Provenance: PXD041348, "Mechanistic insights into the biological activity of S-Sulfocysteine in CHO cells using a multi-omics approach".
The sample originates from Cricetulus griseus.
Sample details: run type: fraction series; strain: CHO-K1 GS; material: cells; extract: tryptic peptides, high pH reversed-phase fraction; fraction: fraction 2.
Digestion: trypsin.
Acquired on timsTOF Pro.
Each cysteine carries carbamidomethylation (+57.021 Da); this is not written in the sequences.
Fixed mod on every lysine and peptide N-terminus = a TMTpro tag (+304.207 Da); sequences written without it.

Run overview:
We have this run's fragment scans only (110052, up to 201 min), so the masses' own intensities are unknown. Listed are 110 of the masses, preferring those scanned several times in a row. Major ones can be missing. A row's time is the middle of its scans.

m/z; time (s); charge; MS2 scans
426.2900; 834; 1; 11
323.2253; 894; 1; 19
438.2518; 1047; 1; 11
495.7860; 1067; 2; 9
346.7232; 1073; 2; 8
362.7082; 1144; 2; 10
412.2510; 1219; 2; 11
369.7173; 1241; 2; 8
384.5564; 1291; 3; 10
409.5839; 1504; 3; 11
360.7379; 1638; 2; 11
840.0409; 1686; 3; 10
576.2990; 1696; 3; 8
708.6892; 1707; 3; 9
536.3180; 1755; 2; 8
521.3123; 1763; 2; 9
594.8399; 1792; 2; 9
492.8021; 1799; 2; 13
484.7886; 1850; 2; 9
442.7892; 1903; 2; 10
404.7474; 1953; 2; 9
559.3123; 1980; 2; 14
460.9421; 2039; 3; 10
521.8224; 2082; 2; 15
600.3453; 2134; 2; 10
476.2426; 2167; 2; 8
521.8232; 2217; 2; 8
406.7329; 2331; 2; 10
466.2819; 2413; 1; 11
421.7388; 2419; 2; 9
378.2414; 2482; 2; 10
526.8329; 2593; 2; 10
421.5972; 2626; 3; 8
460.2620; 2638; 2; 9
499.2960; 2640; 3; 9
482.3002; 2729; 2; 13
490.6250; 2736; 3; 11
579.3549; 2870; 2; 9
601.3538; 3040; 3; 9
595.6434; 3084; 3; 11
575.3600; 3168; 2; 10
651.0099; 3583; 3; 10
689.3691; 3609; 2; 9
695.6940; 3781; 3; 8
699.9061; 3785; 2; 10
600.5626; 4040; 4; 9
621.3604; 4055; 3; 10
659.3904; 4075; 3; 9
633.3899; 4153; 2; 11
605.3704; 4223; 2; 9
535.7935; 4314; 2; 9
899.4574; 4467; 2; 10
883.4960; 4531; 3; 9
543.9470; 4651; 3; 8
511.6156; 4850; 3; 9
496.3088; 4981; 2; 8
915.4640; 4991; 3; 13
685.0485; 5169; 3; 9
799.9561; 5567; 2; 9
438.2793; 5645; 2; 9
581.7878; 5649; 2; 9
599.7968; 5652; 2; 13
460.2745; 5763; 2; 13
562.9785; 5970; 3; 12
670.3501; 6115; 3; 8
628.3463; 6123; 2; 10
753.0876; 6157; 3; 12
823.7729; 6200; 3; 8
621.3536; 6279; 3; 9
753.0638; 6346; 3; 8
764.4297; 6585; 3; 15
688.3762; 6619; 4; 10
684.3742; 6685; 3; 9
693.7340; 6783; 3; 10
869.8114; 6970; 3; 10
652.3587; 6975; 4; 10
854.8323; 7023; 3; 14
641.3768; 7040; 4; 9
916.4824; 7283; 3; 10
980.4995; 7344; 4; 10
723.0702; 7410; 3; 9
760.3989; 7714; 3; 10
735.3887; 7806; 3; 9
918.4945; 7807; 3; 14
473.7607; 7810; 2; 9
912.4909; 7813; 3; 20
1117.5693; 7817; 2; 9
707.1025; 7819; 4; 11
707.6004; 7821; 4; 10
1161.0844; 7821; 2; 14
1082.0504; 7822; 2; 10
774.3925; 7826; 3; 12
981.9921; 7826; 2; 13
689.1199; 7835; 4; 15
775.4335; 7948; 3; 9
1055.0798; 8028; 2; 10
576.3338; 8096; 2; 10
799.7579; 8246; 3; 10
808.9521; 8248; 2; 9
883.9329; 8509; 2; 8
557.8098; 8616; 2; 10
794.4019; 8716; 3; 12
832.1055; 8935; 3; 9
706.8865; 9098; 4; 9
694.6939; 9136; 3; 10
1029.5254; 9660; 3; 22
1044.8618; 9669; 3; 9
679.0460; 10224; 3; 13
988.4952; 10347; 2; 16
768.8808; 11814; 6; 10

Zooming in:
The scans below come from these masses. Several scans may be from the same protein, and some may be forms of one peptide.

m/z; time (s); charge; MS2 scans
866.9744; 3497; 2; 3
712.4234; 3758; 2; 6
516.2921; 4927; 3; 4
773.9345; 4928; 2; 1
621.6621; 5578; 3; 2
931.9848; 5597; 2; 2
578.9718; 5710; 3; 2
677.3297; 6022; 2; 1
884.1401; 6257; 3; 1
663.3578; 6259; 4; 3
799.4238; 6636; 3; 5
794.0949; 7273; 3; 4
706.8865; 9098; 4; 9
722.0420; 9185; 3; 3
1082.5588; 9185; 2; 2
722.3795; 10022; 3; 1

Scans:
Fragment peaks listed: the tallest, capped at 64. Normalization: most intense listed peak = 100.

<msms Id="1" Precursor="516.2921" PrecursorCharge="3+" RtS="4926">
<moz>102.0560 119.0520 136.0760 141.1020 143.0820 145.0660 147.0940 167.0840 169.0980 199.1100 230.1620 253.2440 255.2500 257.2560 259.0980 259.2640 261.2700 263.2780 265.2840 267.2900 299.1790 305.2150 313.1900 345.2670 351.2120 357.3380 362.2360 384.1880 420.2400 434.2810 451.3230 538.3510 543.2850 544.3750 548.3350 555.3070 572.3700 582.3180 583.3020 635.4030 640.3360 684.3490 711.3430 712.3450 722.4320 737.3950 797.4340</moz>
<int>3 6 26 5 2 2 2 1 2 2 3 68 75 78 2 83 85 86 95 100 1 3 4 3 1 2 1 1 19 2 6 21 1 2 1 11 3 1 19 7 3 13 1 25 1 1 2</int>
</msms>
First choice: DYELSPSK [secure]
Protein: Cathepsin D (Ctsd, G3I4W7)
Marked peaks: 451.32 y1 | 538.35 y2 | 635.40 y3 | 722.43 y4 | 420.24 b1 | 583.30 b2 | 712.35 b3 | 555.31 a2 | 684.35 a3 | 102.06 imm E | 136.08 imm Y | 305.22 cleaved tag
Probable second peptide in the scan: GPLPAAPPAAPER [z=3] - 543.29 y5 | 572.37 b3 | 640.34 y6 | 737.40 y7

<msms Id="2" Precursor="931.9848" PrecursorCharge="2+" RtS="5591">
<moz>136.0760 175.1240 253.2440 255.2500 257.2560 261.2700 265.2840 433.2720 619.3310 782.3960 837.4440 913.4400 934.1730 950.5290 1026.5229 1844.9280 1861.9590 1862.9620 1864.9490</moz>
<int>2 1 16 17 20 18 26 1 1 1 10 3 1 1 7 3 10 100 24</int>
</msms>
First choice: QGEYMIPCEK [probable]
Protein: Cathepsin D (Ctsd, G3I4W7)
Marked peaks: 837.44 y4 | 950.53 y5 | 433.27 b1 | 619.33 b3 | 782.40 b4 | 913.44 b5 | 1026.52 b6 | 1862.96 prec | 136.08 imm Y

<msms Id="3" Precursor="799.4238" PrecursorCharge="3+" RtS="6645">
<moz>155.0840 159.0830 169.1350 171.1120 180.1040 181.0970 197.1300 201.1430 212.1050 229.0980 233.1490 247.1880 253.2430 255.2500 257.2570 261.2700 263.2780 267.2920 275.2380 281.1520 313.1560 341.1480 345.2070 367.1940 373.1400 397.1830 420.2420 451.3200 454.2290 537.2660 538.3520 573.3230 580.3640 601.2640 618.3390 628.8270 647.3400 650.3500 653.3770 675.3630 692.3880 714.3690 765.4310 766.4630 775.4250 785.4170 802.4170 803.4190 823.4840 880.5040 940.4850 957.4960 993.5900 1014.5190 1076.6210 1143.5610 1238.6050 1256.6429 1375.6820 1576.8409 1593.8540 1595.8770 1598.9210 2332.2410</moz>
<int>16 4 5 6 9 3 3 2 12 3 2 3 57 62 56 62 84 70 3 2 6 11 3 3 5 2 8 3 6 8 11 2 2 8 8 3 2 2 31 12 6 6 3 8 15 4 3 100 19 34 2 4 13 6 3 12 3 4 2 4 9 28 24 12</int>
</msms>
First choice: DPTGQPGGELM[Oxidation]LGGIDSK [secure]
Protein: Cathepsin D (Ctsd, G3I4W7)
Marked peaks: 451.32 y1 | 538.35 y2 | 653.38 y3 | 766.46 y4 | 823.48 y5 | 880.50 y6 | 993.59 y7 | 1593.85 y13 | 940.49 y16 2+ | 420.24 b1 | 618.34 b3 | 675.36 b4 | 803.42 b5 | 957.50 b7 | 1014.52 b8 | 1143.56 b9 | 1256.64 b10 | 1076.62 y8-CH4SO | 785.42 b5-H2O | 775.43 a5 | 212.11 int. PGG | 341.15 int. PGGE | 454.23 int. PGGEL | 601.26 int. PGGELM[Oxidation]

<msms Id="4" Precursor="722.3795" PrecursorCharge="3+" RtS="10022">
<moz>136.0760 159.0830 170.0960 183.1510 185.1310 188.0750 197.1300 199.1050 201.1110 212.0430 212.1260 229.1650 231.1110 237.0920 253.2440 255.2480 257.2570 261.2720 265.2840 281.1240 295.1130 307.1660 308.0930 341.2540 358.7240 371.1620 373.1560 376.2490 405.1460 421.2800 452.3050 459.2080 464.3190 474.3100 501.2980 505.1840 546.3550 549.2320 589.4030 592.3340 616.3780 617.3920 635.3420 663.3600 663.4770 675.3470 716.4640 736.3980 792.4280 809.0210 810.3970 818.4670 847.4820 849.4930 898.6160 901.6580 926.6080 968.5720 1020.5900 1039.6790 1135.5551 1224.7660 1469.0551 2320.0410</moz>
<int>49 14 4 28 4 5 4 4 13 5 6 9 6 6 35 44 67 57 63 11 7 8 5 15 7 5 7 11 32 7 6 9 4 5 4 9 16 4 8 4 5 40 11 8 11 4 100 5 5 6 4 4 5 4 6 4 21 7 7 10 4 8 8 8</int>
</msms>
First choice: AIGAVPLIQGEYMIPCE [secure]
Protein: Cathepsin D (Ctsd, G3I4W7)
Marked peaks: 308.09 y2 | 405.15 y3 | 376.25 b1 | 546.36 b3 | 617.39 b4 | 716.46 b5 | 926.61 b7 | 1039.68 b8 | 1224.77 b10 | 589.40 a4 | 136.08 imm Y

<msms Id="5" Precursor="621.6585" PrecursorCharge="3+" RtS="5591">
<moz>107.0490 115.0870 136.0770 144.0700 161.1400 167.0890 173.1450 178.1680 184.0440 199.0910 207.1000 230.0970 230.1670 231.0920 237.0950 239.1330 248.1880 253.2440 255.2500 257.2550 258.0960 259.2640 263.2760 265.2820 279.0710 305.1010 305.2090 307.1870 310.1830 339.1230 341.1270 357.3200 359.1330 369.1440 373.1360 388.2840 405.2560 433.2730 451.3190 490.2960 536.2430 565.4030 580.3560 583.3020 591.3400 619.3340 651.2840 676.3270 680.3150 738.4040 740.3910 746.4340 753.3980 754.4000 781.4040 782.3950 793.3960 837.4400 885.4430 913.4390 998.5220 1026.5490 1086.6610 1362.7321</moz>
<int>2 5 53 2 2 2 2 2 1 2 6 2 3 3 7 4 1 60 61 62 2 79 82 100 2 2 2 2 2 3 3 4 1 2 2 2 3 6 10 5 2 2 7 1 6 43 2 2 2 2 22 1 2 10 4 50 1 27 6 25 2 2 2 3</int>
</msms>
The same neutral mass as scan 2, in a different charge state and at about the same time. Recurring here: scan 2's b1, b3, b4, b5 and y4.
First choice: QGEYMIPCEK [secure]
Protein: Cathepsin D (Ctsd, G3I4W7)
Marked peaks: 451.32 y1 | 580.36 y2 | 740.39 y3 | 837.44 y4 | 433.27 b1 | 490.30 b2 | 619.33 b3 | 782.40 b4 | 913.44 b5 | 591.34 a3 | 754.40 a4 | 885.44 a5 | 136.08 imm Y

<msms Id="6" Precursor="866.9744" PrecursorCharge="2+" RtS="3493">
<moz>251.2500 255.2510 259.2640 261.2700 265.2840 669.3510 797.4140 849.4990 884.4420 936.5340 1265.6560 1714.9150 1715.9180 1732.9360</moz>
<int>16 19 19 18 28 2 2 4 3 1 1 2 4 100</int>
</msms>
First choice: YSNQSPAETK [probable]
Protein: Cathepsin D (Ctsd, G3I4W7)
Marked peaks: 849.50 y5 | 936.53 y6 | 1265.66 y9 | 669.35 b3 | 797.41 b4 | 884.44 b5 | 1732.94 prec

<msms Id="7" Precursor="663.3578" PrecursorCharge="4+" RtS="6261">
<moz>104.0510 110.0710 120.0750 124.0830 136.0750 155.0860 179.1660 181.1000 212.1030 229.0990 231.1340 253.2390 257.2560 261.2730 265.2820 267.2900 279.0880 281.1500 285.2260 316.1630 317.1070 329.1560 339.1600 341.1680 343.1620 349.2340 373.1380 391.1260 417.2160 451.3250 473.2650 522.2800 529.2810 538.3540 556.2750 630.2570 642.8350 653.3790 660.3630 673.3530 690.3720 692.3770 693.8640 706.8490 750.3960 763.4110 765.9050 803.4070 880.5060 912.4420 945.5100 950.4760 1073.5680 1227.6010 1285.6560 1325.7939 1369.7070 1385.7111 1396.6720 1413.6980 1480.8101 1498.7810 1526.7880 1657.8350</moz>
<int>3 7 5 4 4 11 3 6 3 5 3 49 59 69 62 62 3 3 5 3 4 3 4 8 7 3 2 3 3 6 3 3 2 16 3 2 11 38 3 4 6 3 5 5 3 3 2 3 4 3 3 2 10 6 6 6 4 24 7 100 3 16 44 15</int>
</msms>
Relative to scan 3, the neutral mass is about 254.15 Da heavier. Recurring here: that scan's y1, y2, y3 and y6.
First choice: NRDPTGQPGGELMLGGIDSK [secure]
Protein: Cathepsin D (Ctsd, G3I4W7)
Marked peaks: 451.33 y1 | 538.35 y2 | 653.38 y3 | 880.51 y6 | 1480.81 y12 | 945.51 b6 | 473.27 b6 2+ | 1073.57 b7 | 642.84 b10 2+ | 1413.70 b11 | 1526.79 b12 | 1657.84 b13 | 673.35 b3-NH3 | 1396.67 b11-NH3 | 1385.71 a11 | 212.10 int. PGG | 343.16 int. GGID | 104.05 imm M

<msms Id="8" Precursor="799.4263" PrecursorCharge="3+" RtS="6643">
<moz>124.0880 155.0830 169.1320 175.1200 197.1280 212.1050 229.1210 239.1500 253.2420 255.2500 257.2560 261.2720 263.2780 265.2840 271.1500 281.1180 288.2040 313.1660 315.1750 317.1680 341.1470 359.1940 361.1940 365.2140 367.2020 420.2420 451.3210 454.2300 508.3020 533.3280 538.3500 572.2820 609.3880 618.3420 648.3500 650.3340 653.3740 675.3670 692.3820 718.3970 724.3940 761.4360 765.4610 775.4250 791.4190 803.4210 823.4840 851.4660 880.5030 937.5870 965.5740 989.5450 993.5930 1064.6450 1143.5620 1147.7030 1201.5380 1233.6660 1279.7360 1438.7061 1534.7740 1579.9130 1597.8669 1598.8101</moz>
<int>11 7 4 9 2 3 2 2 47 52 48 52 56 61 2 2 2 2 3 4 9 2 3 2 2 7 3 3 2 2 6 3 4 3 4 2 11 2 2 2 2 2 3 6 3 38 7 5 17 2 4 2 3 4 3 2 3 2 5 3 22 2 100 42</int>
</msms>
The same precursor as scan 3 and at about the same time. Recurring here: that scan's b5, b9, y1, y2, y3, y5, y6 and y7.
First choice: DPTGQPGGELM[Oxidation]LGGIDSK [probable]
Protein: Cathepsin D (Ctsd, G3I4W7)
Marked peaks: 451.32 y1 | 538.35 y2 | 653.37 y3 | 823.48 y5 | 880.50 y6 | 993.59 y7 | 420.24 b1 | 618.34 b3 | 675.37 b4 | 803.42 b5 | 1143.56 b9 | 775.43 a5

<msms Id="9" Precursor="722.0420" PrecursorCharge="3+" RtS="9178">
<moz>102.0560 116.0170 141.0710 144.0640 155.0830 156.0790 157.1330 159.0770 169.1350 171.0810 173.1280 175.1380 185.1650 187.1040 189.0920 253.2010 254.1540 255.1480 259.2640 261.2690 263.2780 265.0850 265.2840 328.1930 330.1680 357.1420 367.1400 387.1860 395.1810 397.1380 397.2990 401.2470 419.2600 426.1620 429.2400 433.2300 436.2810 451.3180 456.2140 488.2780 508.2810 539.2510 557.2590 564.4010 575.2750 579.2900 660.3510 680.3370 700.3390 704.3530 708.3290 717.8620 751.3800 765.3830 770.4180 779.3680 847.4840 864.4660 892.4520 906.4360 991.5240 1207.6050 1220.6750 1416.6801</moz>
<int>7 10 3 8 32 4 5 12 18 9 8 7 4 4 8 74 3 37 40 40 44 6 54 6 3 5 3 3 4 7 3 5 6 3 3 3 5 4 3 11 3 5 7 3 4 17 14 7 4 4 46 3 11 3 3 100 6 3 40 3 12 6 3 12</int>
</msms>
First choice: GGCEAIVDTGTSLLVGPVD [secure]
Protein: Cathepsin D (Ctsd, G3I4W7)
Marked peaks: 330.17 y3 | 387.19 y4 | 419.26 b2 | 579.29 b3 | 708.33 b4 | 779.37 b5 | 892.45 b6 | 991.52 b7 | 1207.61 b9 | 401.25 b2-H2O | 680.34 a4 | 751.38 a5 | 102.06 imm E

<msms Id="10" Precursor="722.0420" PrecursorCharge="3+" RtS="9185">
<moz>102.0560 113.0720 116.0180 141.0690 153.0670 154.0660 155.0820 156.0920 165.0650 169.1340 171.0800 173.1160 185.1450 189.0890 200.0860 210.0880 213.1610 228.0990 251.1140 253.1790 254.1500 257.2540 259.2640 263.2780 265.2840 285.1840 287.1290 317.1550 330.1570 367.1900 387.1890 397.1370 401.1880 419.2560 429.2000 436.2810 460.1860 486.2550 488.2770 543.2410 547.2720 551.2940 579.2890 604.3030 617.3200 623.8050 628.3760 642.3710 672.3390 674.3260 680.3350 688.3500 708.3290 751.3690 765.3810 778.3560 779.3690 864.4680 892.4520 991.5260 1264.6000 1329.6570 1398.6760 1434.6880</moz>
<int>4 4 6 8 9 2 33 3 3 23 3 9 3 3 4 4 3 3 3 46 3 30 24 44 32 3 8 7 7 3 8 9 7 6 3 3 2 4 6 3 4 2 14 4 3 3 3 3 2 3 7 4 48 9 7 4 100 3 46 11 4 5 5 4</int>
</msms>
The same precursor as scan 9 and at about the same time. The peaks in common include scan 9's b2, b3, b4, b5, b6, b7 and y4.
First choice: GGCEAIVDTGTSLLVGPVD [secure]
Protein: Cathepsin D (Ctsd, G3I4W7)
Marked peaks: 387.19 y4 | 486.26 y5 | 419.26 b2 | 579.29 b3 | 708.33 b4 | 779.37 b5 | 892.45 b6 | 991.53 b7 | 1264.60 b10 | 1434.69 b12-H2O | 551.29 a3 | 680.34 a4 | 751.37 a5 | 254.15 int. VGP | 102.06 imm E

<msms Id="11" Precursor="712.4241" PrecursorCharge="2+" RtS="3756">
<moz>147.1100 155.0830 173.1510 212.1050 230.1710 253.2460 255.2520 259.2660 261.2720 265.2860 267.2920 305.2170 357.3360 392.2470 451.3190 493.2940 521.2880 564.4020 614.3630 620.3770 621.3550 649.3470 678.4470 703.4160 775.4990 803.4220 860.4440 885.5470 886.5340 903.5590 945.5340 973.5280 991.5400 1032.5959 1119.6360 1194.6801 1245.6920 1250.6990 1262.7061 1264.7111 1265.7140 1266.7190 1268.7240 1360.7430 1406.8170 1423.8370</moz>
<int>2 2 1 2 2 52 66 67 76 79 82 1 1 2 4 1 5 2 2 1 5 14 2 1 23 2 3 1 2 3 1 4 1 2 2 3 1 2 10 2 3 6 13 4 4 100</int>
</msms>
First choice: SEQPGGLK [probable]
Protein: Cathepsin D (Ctsd, G3I4W7)
Marked peaks: 451.32 y1 | 564.40 y2 | 678.45 y4 | 775.50 y5 | 903.56 y6 | 1032.60 y7 | 392.25 b1 | 521.29 b2 | 649.35 b3 | 803.42 b5 | 860.44 b6 | 973.53 b7 | 886.53 y6-NH3 | 493.29 a2 | 621.36 a3 | 945.53 a7 | 703.42 prec-H2O 2+ | 1423.84 prec | 305.22 cleaved tag

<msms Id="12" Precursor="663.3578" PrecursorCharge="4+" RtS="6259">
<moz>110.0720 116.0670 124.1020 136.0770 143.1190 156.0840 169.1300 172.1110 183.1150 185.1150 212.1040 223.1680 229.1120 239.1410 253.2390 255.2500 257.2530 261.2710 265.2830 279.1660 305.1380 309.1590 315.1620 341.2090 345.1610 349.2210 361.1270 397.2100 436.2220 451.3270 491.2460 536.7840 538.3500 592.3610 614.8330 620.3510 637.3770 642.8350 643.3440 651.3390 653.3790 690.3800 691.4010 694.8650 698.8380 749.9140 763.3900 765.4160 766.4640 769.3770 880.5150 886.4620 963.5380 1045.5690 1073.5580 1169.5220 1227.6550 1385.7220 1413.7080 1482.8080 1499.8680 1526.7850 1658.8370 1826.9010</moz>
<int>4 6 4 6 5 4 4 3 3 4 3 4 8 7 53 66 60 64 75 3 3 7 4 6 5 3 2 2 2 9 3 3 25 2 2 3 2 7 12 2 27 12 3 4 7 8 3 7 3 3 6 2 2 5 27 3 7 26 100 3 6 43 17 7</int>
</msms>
The same precursor as scan 7 and at about the same time. Shared peaks include scan 7's b7, b10 2+, b11, b12, y1, y2, y3 and y6.
First choice: NRDPTGQPGGELMLGGIDSK [secure]
Protein: Cathepsin D (Ctsd, G3I4W7)
Marked peaks: 451.33 y1 | 538.35 y2 | 653.38 y3 | 766.46 y4 | 880.52 y6 | 690.38 b3 | 1073.56 b7 | 1227.66 b9 | 642.84 b10 2+ | 1413.71 b11 | 1526.79 b12 | 698.84 b11-NH3 2+ | 1045.57 a7 | 212.10 int. PGG

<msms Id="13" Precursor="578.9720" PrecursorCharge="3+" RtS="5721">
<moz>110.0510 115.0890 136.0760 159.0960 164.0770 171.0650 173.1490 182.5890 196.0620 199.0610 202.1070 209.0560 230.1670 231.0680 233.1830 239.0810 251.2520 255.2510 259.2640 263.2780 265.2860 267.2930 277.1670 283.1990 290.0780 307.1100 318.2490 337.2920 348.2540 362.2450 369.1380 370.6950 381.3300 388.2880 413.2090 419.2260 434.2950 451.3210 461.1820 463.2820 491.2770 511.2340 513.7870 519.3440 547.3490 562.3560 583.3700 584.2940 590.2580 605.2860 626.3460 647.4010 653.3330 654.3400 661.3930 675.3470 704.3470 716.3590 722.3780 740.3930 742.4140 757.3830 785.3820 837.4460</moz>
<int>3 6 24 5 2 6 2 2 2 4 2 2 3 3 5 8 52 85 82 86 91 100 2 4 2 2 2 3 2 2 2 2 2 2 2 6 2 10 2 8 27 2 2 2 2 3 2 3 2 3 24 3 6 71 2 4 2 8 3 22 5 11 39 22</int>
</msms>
Relative to scan 5, the neutral mass is about 128.06 Da lighter. The peaks in common include that scan's y1, y3 and y4. Moved by the same mass: scan 5's b3 to 491.28 (b2 here), b4 to 654.34 (b3 here), b5 to 785.38 (b4 here).
First choice: GEYMIPCEK [secure]
Protein: Cathepsin D (Ctsd, G3I4W7)
Marked peaks: 451.32 y1 | 740.39 y3 | 837.45 y4 | 419.23 y4 2+ | 491.28 b2 | 654.34 b3 | 785.38 b4 | 434.30 y1-NH3 | 562.36 y2-H2O | 722.38 y3-H2O | 463.28 a2 | 626.35 a3 | 757.38 a4 | 136.08 imm Y

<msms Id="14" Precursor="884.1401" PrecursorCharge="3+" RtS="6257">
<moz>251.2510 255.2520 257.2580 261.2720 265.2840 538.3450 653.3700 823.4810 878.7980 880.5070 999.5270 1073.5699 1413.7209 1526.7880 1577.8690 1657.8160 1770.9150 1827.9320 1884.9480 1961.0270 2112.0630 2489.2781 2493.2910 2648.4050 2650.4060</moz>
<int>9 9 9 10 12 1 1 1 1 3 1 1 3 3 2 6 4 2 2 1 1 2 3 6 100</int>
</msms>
The same neutral mass as scan 7, at another charge and at about the same time. Shared peaks include scan 7's b7, b11, b12, b13, y2, y3 and y6.
First choice: NRDPTGQPGGELMLGGIDSK [secure]
Protein: Cathepsin D (Ctsd, G3I4W7)
Marked peaks: 538.35 y2 | 653.37 y3 | 823.48 y5 | 880.51 y6 | 1577.87 y13 | 1961.03 y17 | 1073.57 b7 | 1413.72 b11 | 1526.79 b12 | 1657.82 b13 | 1770.92 b14 | 1827.93 b15 | 1884.95 b16 | 999.53 b17 2+ | 2650.41 prec

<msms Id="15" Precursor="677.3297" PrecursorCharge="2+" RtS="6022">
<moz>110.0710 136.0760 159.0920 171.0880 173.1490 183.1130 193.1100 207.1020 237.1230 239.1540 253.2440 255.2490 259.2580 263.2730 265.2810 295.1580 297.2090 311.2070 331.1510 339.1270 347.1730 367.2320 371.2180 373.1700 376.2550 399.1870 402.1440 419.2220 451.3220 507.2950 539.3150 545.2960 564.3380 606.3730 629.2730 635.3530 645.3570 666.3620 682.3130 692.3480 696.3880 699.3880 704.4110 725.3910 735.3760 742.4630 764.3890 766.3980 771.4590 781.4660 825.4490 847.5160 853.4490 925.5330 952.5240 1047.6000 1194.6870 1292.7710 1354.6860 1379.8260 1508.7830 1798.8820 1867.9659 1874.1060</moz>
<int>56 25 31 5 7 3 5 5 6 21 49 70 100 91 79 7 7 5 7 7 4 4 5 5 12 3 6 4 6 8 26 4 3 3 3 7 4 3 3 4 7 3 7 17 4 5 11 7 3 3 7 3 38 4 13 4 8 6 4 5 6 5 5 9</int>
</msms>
First choice: AYWQVHMD [secure]
Protein: Cathepsin D (Ctsd, G3I4W7)
Marked peaks: 402.14 y3 | 629.27 y5 | 376.26 b1 | 539.32 b2 | 725.39 b3 | 853.45 b4 | 952.52 b5 | 545.30 b6 2+ | 110.07 imm H | 136.08 imm Y | 159.09 imm W

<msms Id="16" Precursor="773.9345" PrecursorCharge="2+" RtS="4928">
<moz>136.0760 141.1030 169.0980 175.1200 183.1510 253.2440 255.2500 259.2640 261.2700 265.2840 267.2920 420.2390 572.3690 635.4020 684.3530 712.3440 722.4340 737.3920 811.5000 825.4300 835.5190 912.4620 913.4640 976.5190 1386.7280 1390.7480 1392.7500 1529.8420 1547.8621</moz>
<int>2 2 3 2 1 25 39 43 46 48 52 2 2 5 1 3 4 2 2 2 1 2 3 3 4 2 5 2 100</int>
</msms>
The same neutral mass as scan 1, in a different charge state and at about the same time. Shared peaks include scan 1's b1, b3, y3 and y4.
First choice: DYELSPSK [probable]
Protein: Cathepsin D (Ctsd, G3I4W7)
Marked peaks: 635.40 y3 | 722.43 y4 | 835.52 y5 | 420.24 b1 | 712.34 b3 | 825.43 b4 | 912.46 b5 | 684.35 a3 | 136.08 imm Y
Probable second peptide in the scan: GPLPAAPPAAPER [z=2] - 175.12 y1 | 572.37 b3 | 737.39 y7 | 811.50 b6 | 976.52 y10

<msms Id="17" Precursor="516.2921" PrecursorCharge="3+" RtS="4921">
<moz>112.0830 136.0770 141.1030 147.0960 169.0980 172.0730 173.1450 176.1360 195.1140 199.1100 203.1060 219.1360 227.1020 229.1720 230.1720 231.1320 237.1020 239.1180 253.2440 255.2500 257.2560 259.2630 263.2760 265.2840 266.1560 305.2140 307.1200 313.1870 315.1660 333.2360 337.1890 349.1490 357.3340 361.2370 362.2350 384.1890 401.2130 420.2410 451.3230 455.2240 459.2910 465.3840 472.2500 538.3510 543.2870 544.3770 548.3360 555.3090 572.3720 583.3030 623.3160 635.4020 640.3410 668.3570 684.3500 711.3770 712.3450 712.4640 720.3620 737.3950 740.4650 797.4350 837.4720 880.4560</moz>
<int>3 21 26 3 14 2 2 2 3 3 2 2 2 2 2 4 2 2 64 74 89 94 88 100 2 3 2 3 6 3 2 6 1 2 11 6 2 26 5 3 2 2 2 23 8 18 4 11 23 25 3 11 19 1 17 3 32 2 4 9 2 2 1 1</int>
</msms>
Same precursor as scan 1 and at about the same time. Recurring here: scan 1's b1, b2, b3, y1, y2 and y3.
First choice: DYELSPSK [secure]
Protein: Cathepsin D (Ctsd, G3I4W7)
Marked peaks: 451.32 y1 | 538.35 y2 | 635.40 y3 | 420.24 b1 | 583.30 b2 | 712.35 b3 | 555.31 a2 | 684.35 a3 | 136.08 imm Y | 305.21 cleaved tag
Probable second peptide in the scan: GPLPAAPPAAPER [z=3] - 401.21 y3 | 459.29 b2 | 472.25 y4 | 543.29 y5 | 572.37 b3 | 640.34 y6 | 737.40 y7 | 740.47 b5

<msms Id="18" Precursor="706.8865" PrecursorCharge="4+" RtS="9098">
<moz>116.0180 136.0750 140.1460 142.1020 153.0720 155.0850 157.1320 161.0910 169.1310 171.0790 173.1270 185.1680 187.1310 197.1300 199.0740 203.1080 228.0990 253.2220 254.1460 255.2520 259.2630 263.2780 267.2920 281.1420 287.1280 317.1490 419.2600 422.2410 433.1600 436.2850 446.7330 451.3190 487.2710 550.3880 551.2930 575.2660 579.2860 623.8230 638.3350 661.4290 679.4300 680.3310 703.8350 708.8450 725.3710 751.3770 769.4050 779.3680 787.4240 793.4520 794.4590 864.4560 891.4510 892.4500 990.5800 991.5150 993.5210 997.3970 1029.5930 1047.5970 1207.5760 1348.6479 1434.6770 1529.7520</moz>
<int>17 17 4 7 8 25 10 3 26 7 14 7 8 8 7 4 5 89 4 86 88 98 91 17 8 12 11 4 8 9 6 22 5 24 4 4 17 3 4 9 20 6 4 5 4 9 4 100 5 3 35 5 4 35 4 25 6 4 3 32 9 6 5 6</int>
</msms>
Against scan 9, the neutral mass is about 660.41 Da heavier. Shared peaks include scan 9's b2, b3, b5, b6 and b7. Shifted by that mass: scan 9's y3 to 990.58 (y6 here), y4 to 1047.60 (y7 here).
First choice: GGCEAIVDTGTSLLVGPVDEVK [secure]
Protein: Cathepsin D (Ctsd, G3I4W7)
Marked peaks: 451.32 y1 | 550.39 y2 | 679.43 y3 | 794.46 y4 | 990.58 y6 | 1047.60 y7 | 419.26 b2 | 579.29 b3 | 779.37 b5 | 892.45 b6 | 991.52 b7 | 1029.59 y7-H2O | 1434.68 b12-H2O | 551.29 a3 | 751.38 a5 | 864.46 a6

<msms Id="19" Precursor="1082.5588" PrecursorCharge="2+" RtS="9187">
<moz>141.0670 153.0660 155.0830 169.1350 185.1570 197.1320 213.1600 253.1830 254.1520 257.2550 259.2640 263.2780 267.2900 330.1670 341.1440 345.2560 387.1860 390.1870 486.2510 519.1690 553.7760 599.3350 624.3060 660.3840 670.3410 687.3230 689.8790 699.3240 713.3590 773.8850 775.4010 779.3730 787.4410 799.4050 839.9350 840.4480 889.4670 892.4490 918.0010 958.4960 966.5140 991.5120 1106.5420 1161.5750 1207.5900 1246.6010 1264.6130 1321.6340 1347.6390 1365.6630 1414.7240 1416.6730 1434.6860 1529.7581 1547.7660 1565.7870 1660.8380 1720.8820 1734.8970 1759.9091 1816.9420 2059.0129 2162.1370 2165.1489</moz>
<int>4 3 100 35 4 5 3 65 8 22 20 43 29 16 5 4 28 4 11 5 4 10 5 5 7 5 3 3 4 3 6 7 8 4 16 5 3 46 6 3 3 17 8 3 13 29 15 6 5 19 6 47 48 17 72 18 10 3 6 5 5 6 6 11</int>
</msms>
Same neutral mass as scan 9, in a different charge state and at about the same time. Recurring here: scan 9's b5, b6, b7, b9, y3 and y4.
First choice: GGCEAIVDTGTSLLVGPVD [secure]
Protein: Cathepsin D (Ctsd, G3I4W7)
Marked peaks: 330.17 y3 | 387.19 y4 | 486.25 y5 | 599.34 y6 | 779.37 b5 | 892.45 b6 | 991.51 b7 | 1106.54 b8 | 1207.59 b9 | 1264.61 b10 | 1365.66 b11 | 1565.79 b13 | 1246.60 b10-H2O | 1347.64 b11-H2O | 1434.69 b12-H2O | 1547.77 b13-H2O | 1660.84 b14-H2O | 1759.91 b15-H2O | 1816.94 b16-H2O | 213.16 int. IV

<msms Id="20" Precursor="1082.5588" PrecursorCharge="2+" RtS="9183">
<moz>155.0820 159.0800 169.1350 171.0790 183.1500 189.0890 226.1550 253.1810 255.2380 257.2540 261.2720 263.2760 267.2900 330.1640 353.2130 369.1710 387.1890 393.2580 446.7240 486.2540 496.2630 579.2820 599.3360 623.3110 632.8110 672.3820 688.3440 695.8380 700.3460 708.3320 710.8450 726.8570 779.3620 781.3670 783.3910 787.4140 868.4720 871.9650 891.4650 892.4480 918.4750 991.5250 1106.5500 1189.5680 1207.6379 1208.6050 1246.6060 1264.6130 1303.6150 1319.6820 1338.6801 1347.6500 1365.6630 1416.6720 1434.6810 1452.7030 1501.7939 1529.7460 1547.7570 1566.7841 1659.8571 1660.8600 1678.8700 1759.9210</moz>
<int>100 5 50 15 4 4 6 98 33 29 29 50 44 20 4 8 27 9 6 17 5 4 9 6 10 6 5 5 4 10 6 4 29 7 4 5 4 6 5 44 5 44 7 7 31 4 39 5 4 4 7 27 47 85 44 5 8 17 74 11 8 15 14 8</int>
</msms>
Same precursor as scan 19 and at about the same time. Recurring here: that scan's b7, b8, b10, b11, y3, y4, y5 and y6.
First choice: GGCEAIVDTGTSLLVGPVD [secure]
Protein: Cathepsin D (Ctsd, G3I4W7)
Marked peaks: 330.16 y3 | 387.19 y4 | 486.25 y5 | 599.34 y6 | 579.28 b3 | 708.33 b4 | 779.36 b5 | 892.45 b6 | 991.53 b7 | 1106.55 b8 | 1264.61 b10 | 1365.66 b11 | 1452.70 b12 | 1678.87 b14 | 369.17 y4-H2O | 1189.57 b9-H2O | 1246.61 b10-H2O | 1347.65 b11-H2O | 1434.68 b12-H2O | 1547.76 b13-H2O | 1660.86 b14-H2O | 1759.92 b15-H2O | 155.08 int. GP

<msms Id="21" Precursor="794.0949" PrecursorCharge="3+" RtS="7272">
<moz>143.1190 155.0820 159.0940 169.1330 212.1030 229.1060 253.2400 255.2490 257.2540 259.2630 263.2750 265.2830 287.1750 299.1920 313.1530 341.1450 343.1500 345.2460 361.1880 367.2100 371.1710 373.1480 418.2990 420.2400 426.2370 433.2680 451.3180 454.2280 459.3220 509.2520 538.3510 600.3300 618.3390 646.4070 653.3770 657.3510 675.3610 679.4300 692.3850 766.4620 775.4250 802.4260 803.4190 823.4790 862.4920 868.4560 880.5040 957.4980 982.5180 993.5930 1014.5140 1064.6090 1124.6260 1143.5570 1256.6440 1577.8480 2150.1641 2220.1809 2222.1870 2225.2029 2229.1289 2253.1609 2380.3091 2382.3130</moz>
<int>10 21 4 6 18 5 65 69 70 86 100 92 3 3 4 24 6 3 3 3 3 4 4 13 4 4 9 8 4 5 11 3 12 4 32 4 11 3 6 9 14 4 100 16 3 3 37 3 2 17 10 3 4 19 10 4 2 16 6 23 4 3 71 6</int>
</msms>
Against scan 3, this peptide measures about 15.99 Da lighter. Recurring here: that scan's b10, y1, y2, y3, y4, y5, y6 and y7. Shifted by that mass: scan 3's y13 to 1577.85.
First choice: DPTGQPGGELMLGGIDSK [secure]
Protein: Cathepsin D (Ctsd, G3I4W7)
Marked peaks: 451.32 y1 | 538.35 y2 | 653.38 y3 | 766.46 y4 | 823.48 y5 | 880.50 y6 | 993.59 y7 | 1124.63 y8 | 1577.85 y13 | 420.24 b1 | 618.34 b3 | 675.36 b4 | 803.42 b5 | 957.50 b7 | 1014.51 b8 | 1143.56 b9 | 1256.64 b10 | 862.49 y6-H2O | 600.33 b3-H2O | 657.35 b4-H2O | 775.43 a5 | 212.10 int. PGG | 341.15 int. PGGE | 454.23 int. PGGEL

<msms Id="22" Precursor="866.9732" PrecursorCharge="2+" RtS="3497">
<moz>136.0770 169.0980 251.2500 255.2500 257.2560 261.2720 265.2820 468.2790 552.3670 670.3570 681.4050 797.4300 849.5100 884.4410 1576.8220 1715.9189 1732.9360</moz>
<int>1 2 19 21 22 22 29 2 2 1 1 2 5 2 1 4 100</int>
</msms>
First choice: YSNQSPAETK [probable]
Protein: Cathepsin D (Ctsd, G3I4W7)
Marked peaks: 552.37 y2 | 681.41 y3 | 849.51 y5 | 468.28 b1 | 884.44 b5 | 1732.94 prec | 136.08 imm Y

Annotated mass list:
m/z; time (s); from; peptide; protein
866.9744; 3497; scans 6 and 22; YSNQSPAETK; Ctsd
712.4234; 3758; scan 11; SEQPGGLK; Ctsd
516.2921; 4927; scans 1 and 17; DYELSPSK; Ctsd
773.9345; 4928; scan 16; DYELSPSK; Ctsd
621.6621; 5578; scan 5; QGEYMIPCEK; Ctsd
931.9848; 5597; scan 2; QGEYMIPCEK; Ctsd
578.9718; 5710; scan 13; GEYMIPCEK; Ctsd
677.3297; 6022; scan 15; AYWQVHMD; Ctsd
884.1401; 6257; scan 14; NRDPTGQPGGELMLGGIDSK; Ctsd
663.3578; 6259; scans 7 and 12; NRDPTGQPGGELMLGGIDSK; Ctsd
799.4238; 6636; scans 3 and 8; DPTGQPGGELM[Oxidation]LGGIDSK; Ctsd
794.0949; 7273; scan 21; DPTGQPGGELMLGGIDSK; Ctsd
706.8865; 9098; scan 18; GGCEAIVDTGTSLLVGPVDEVK; Ctsd
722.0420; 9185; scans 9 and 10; GGCEAIVDTGTSLLVGPVD; Ctsd
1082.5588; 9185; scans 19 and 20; GGCEAIVDTGTSLLVGPVD; Ctsd
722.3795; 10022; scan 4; AIGAVPLIQGEYMIPCE; Ctsd

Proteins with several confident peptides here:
- Scans 1, 2, 3, 4, 5, 6, 7, 8, 9, 10, 11, 12, 13, 14, 15, 16, 17, 18, 19, 20, 21 and 22: 11 peptides of Cathepsin D (Ctsd, G3I4W7). These scans cover residues 55-64, 162-169, 230-249, 264-271, 284-305, 310-327 and 342-349 of its 408 residues.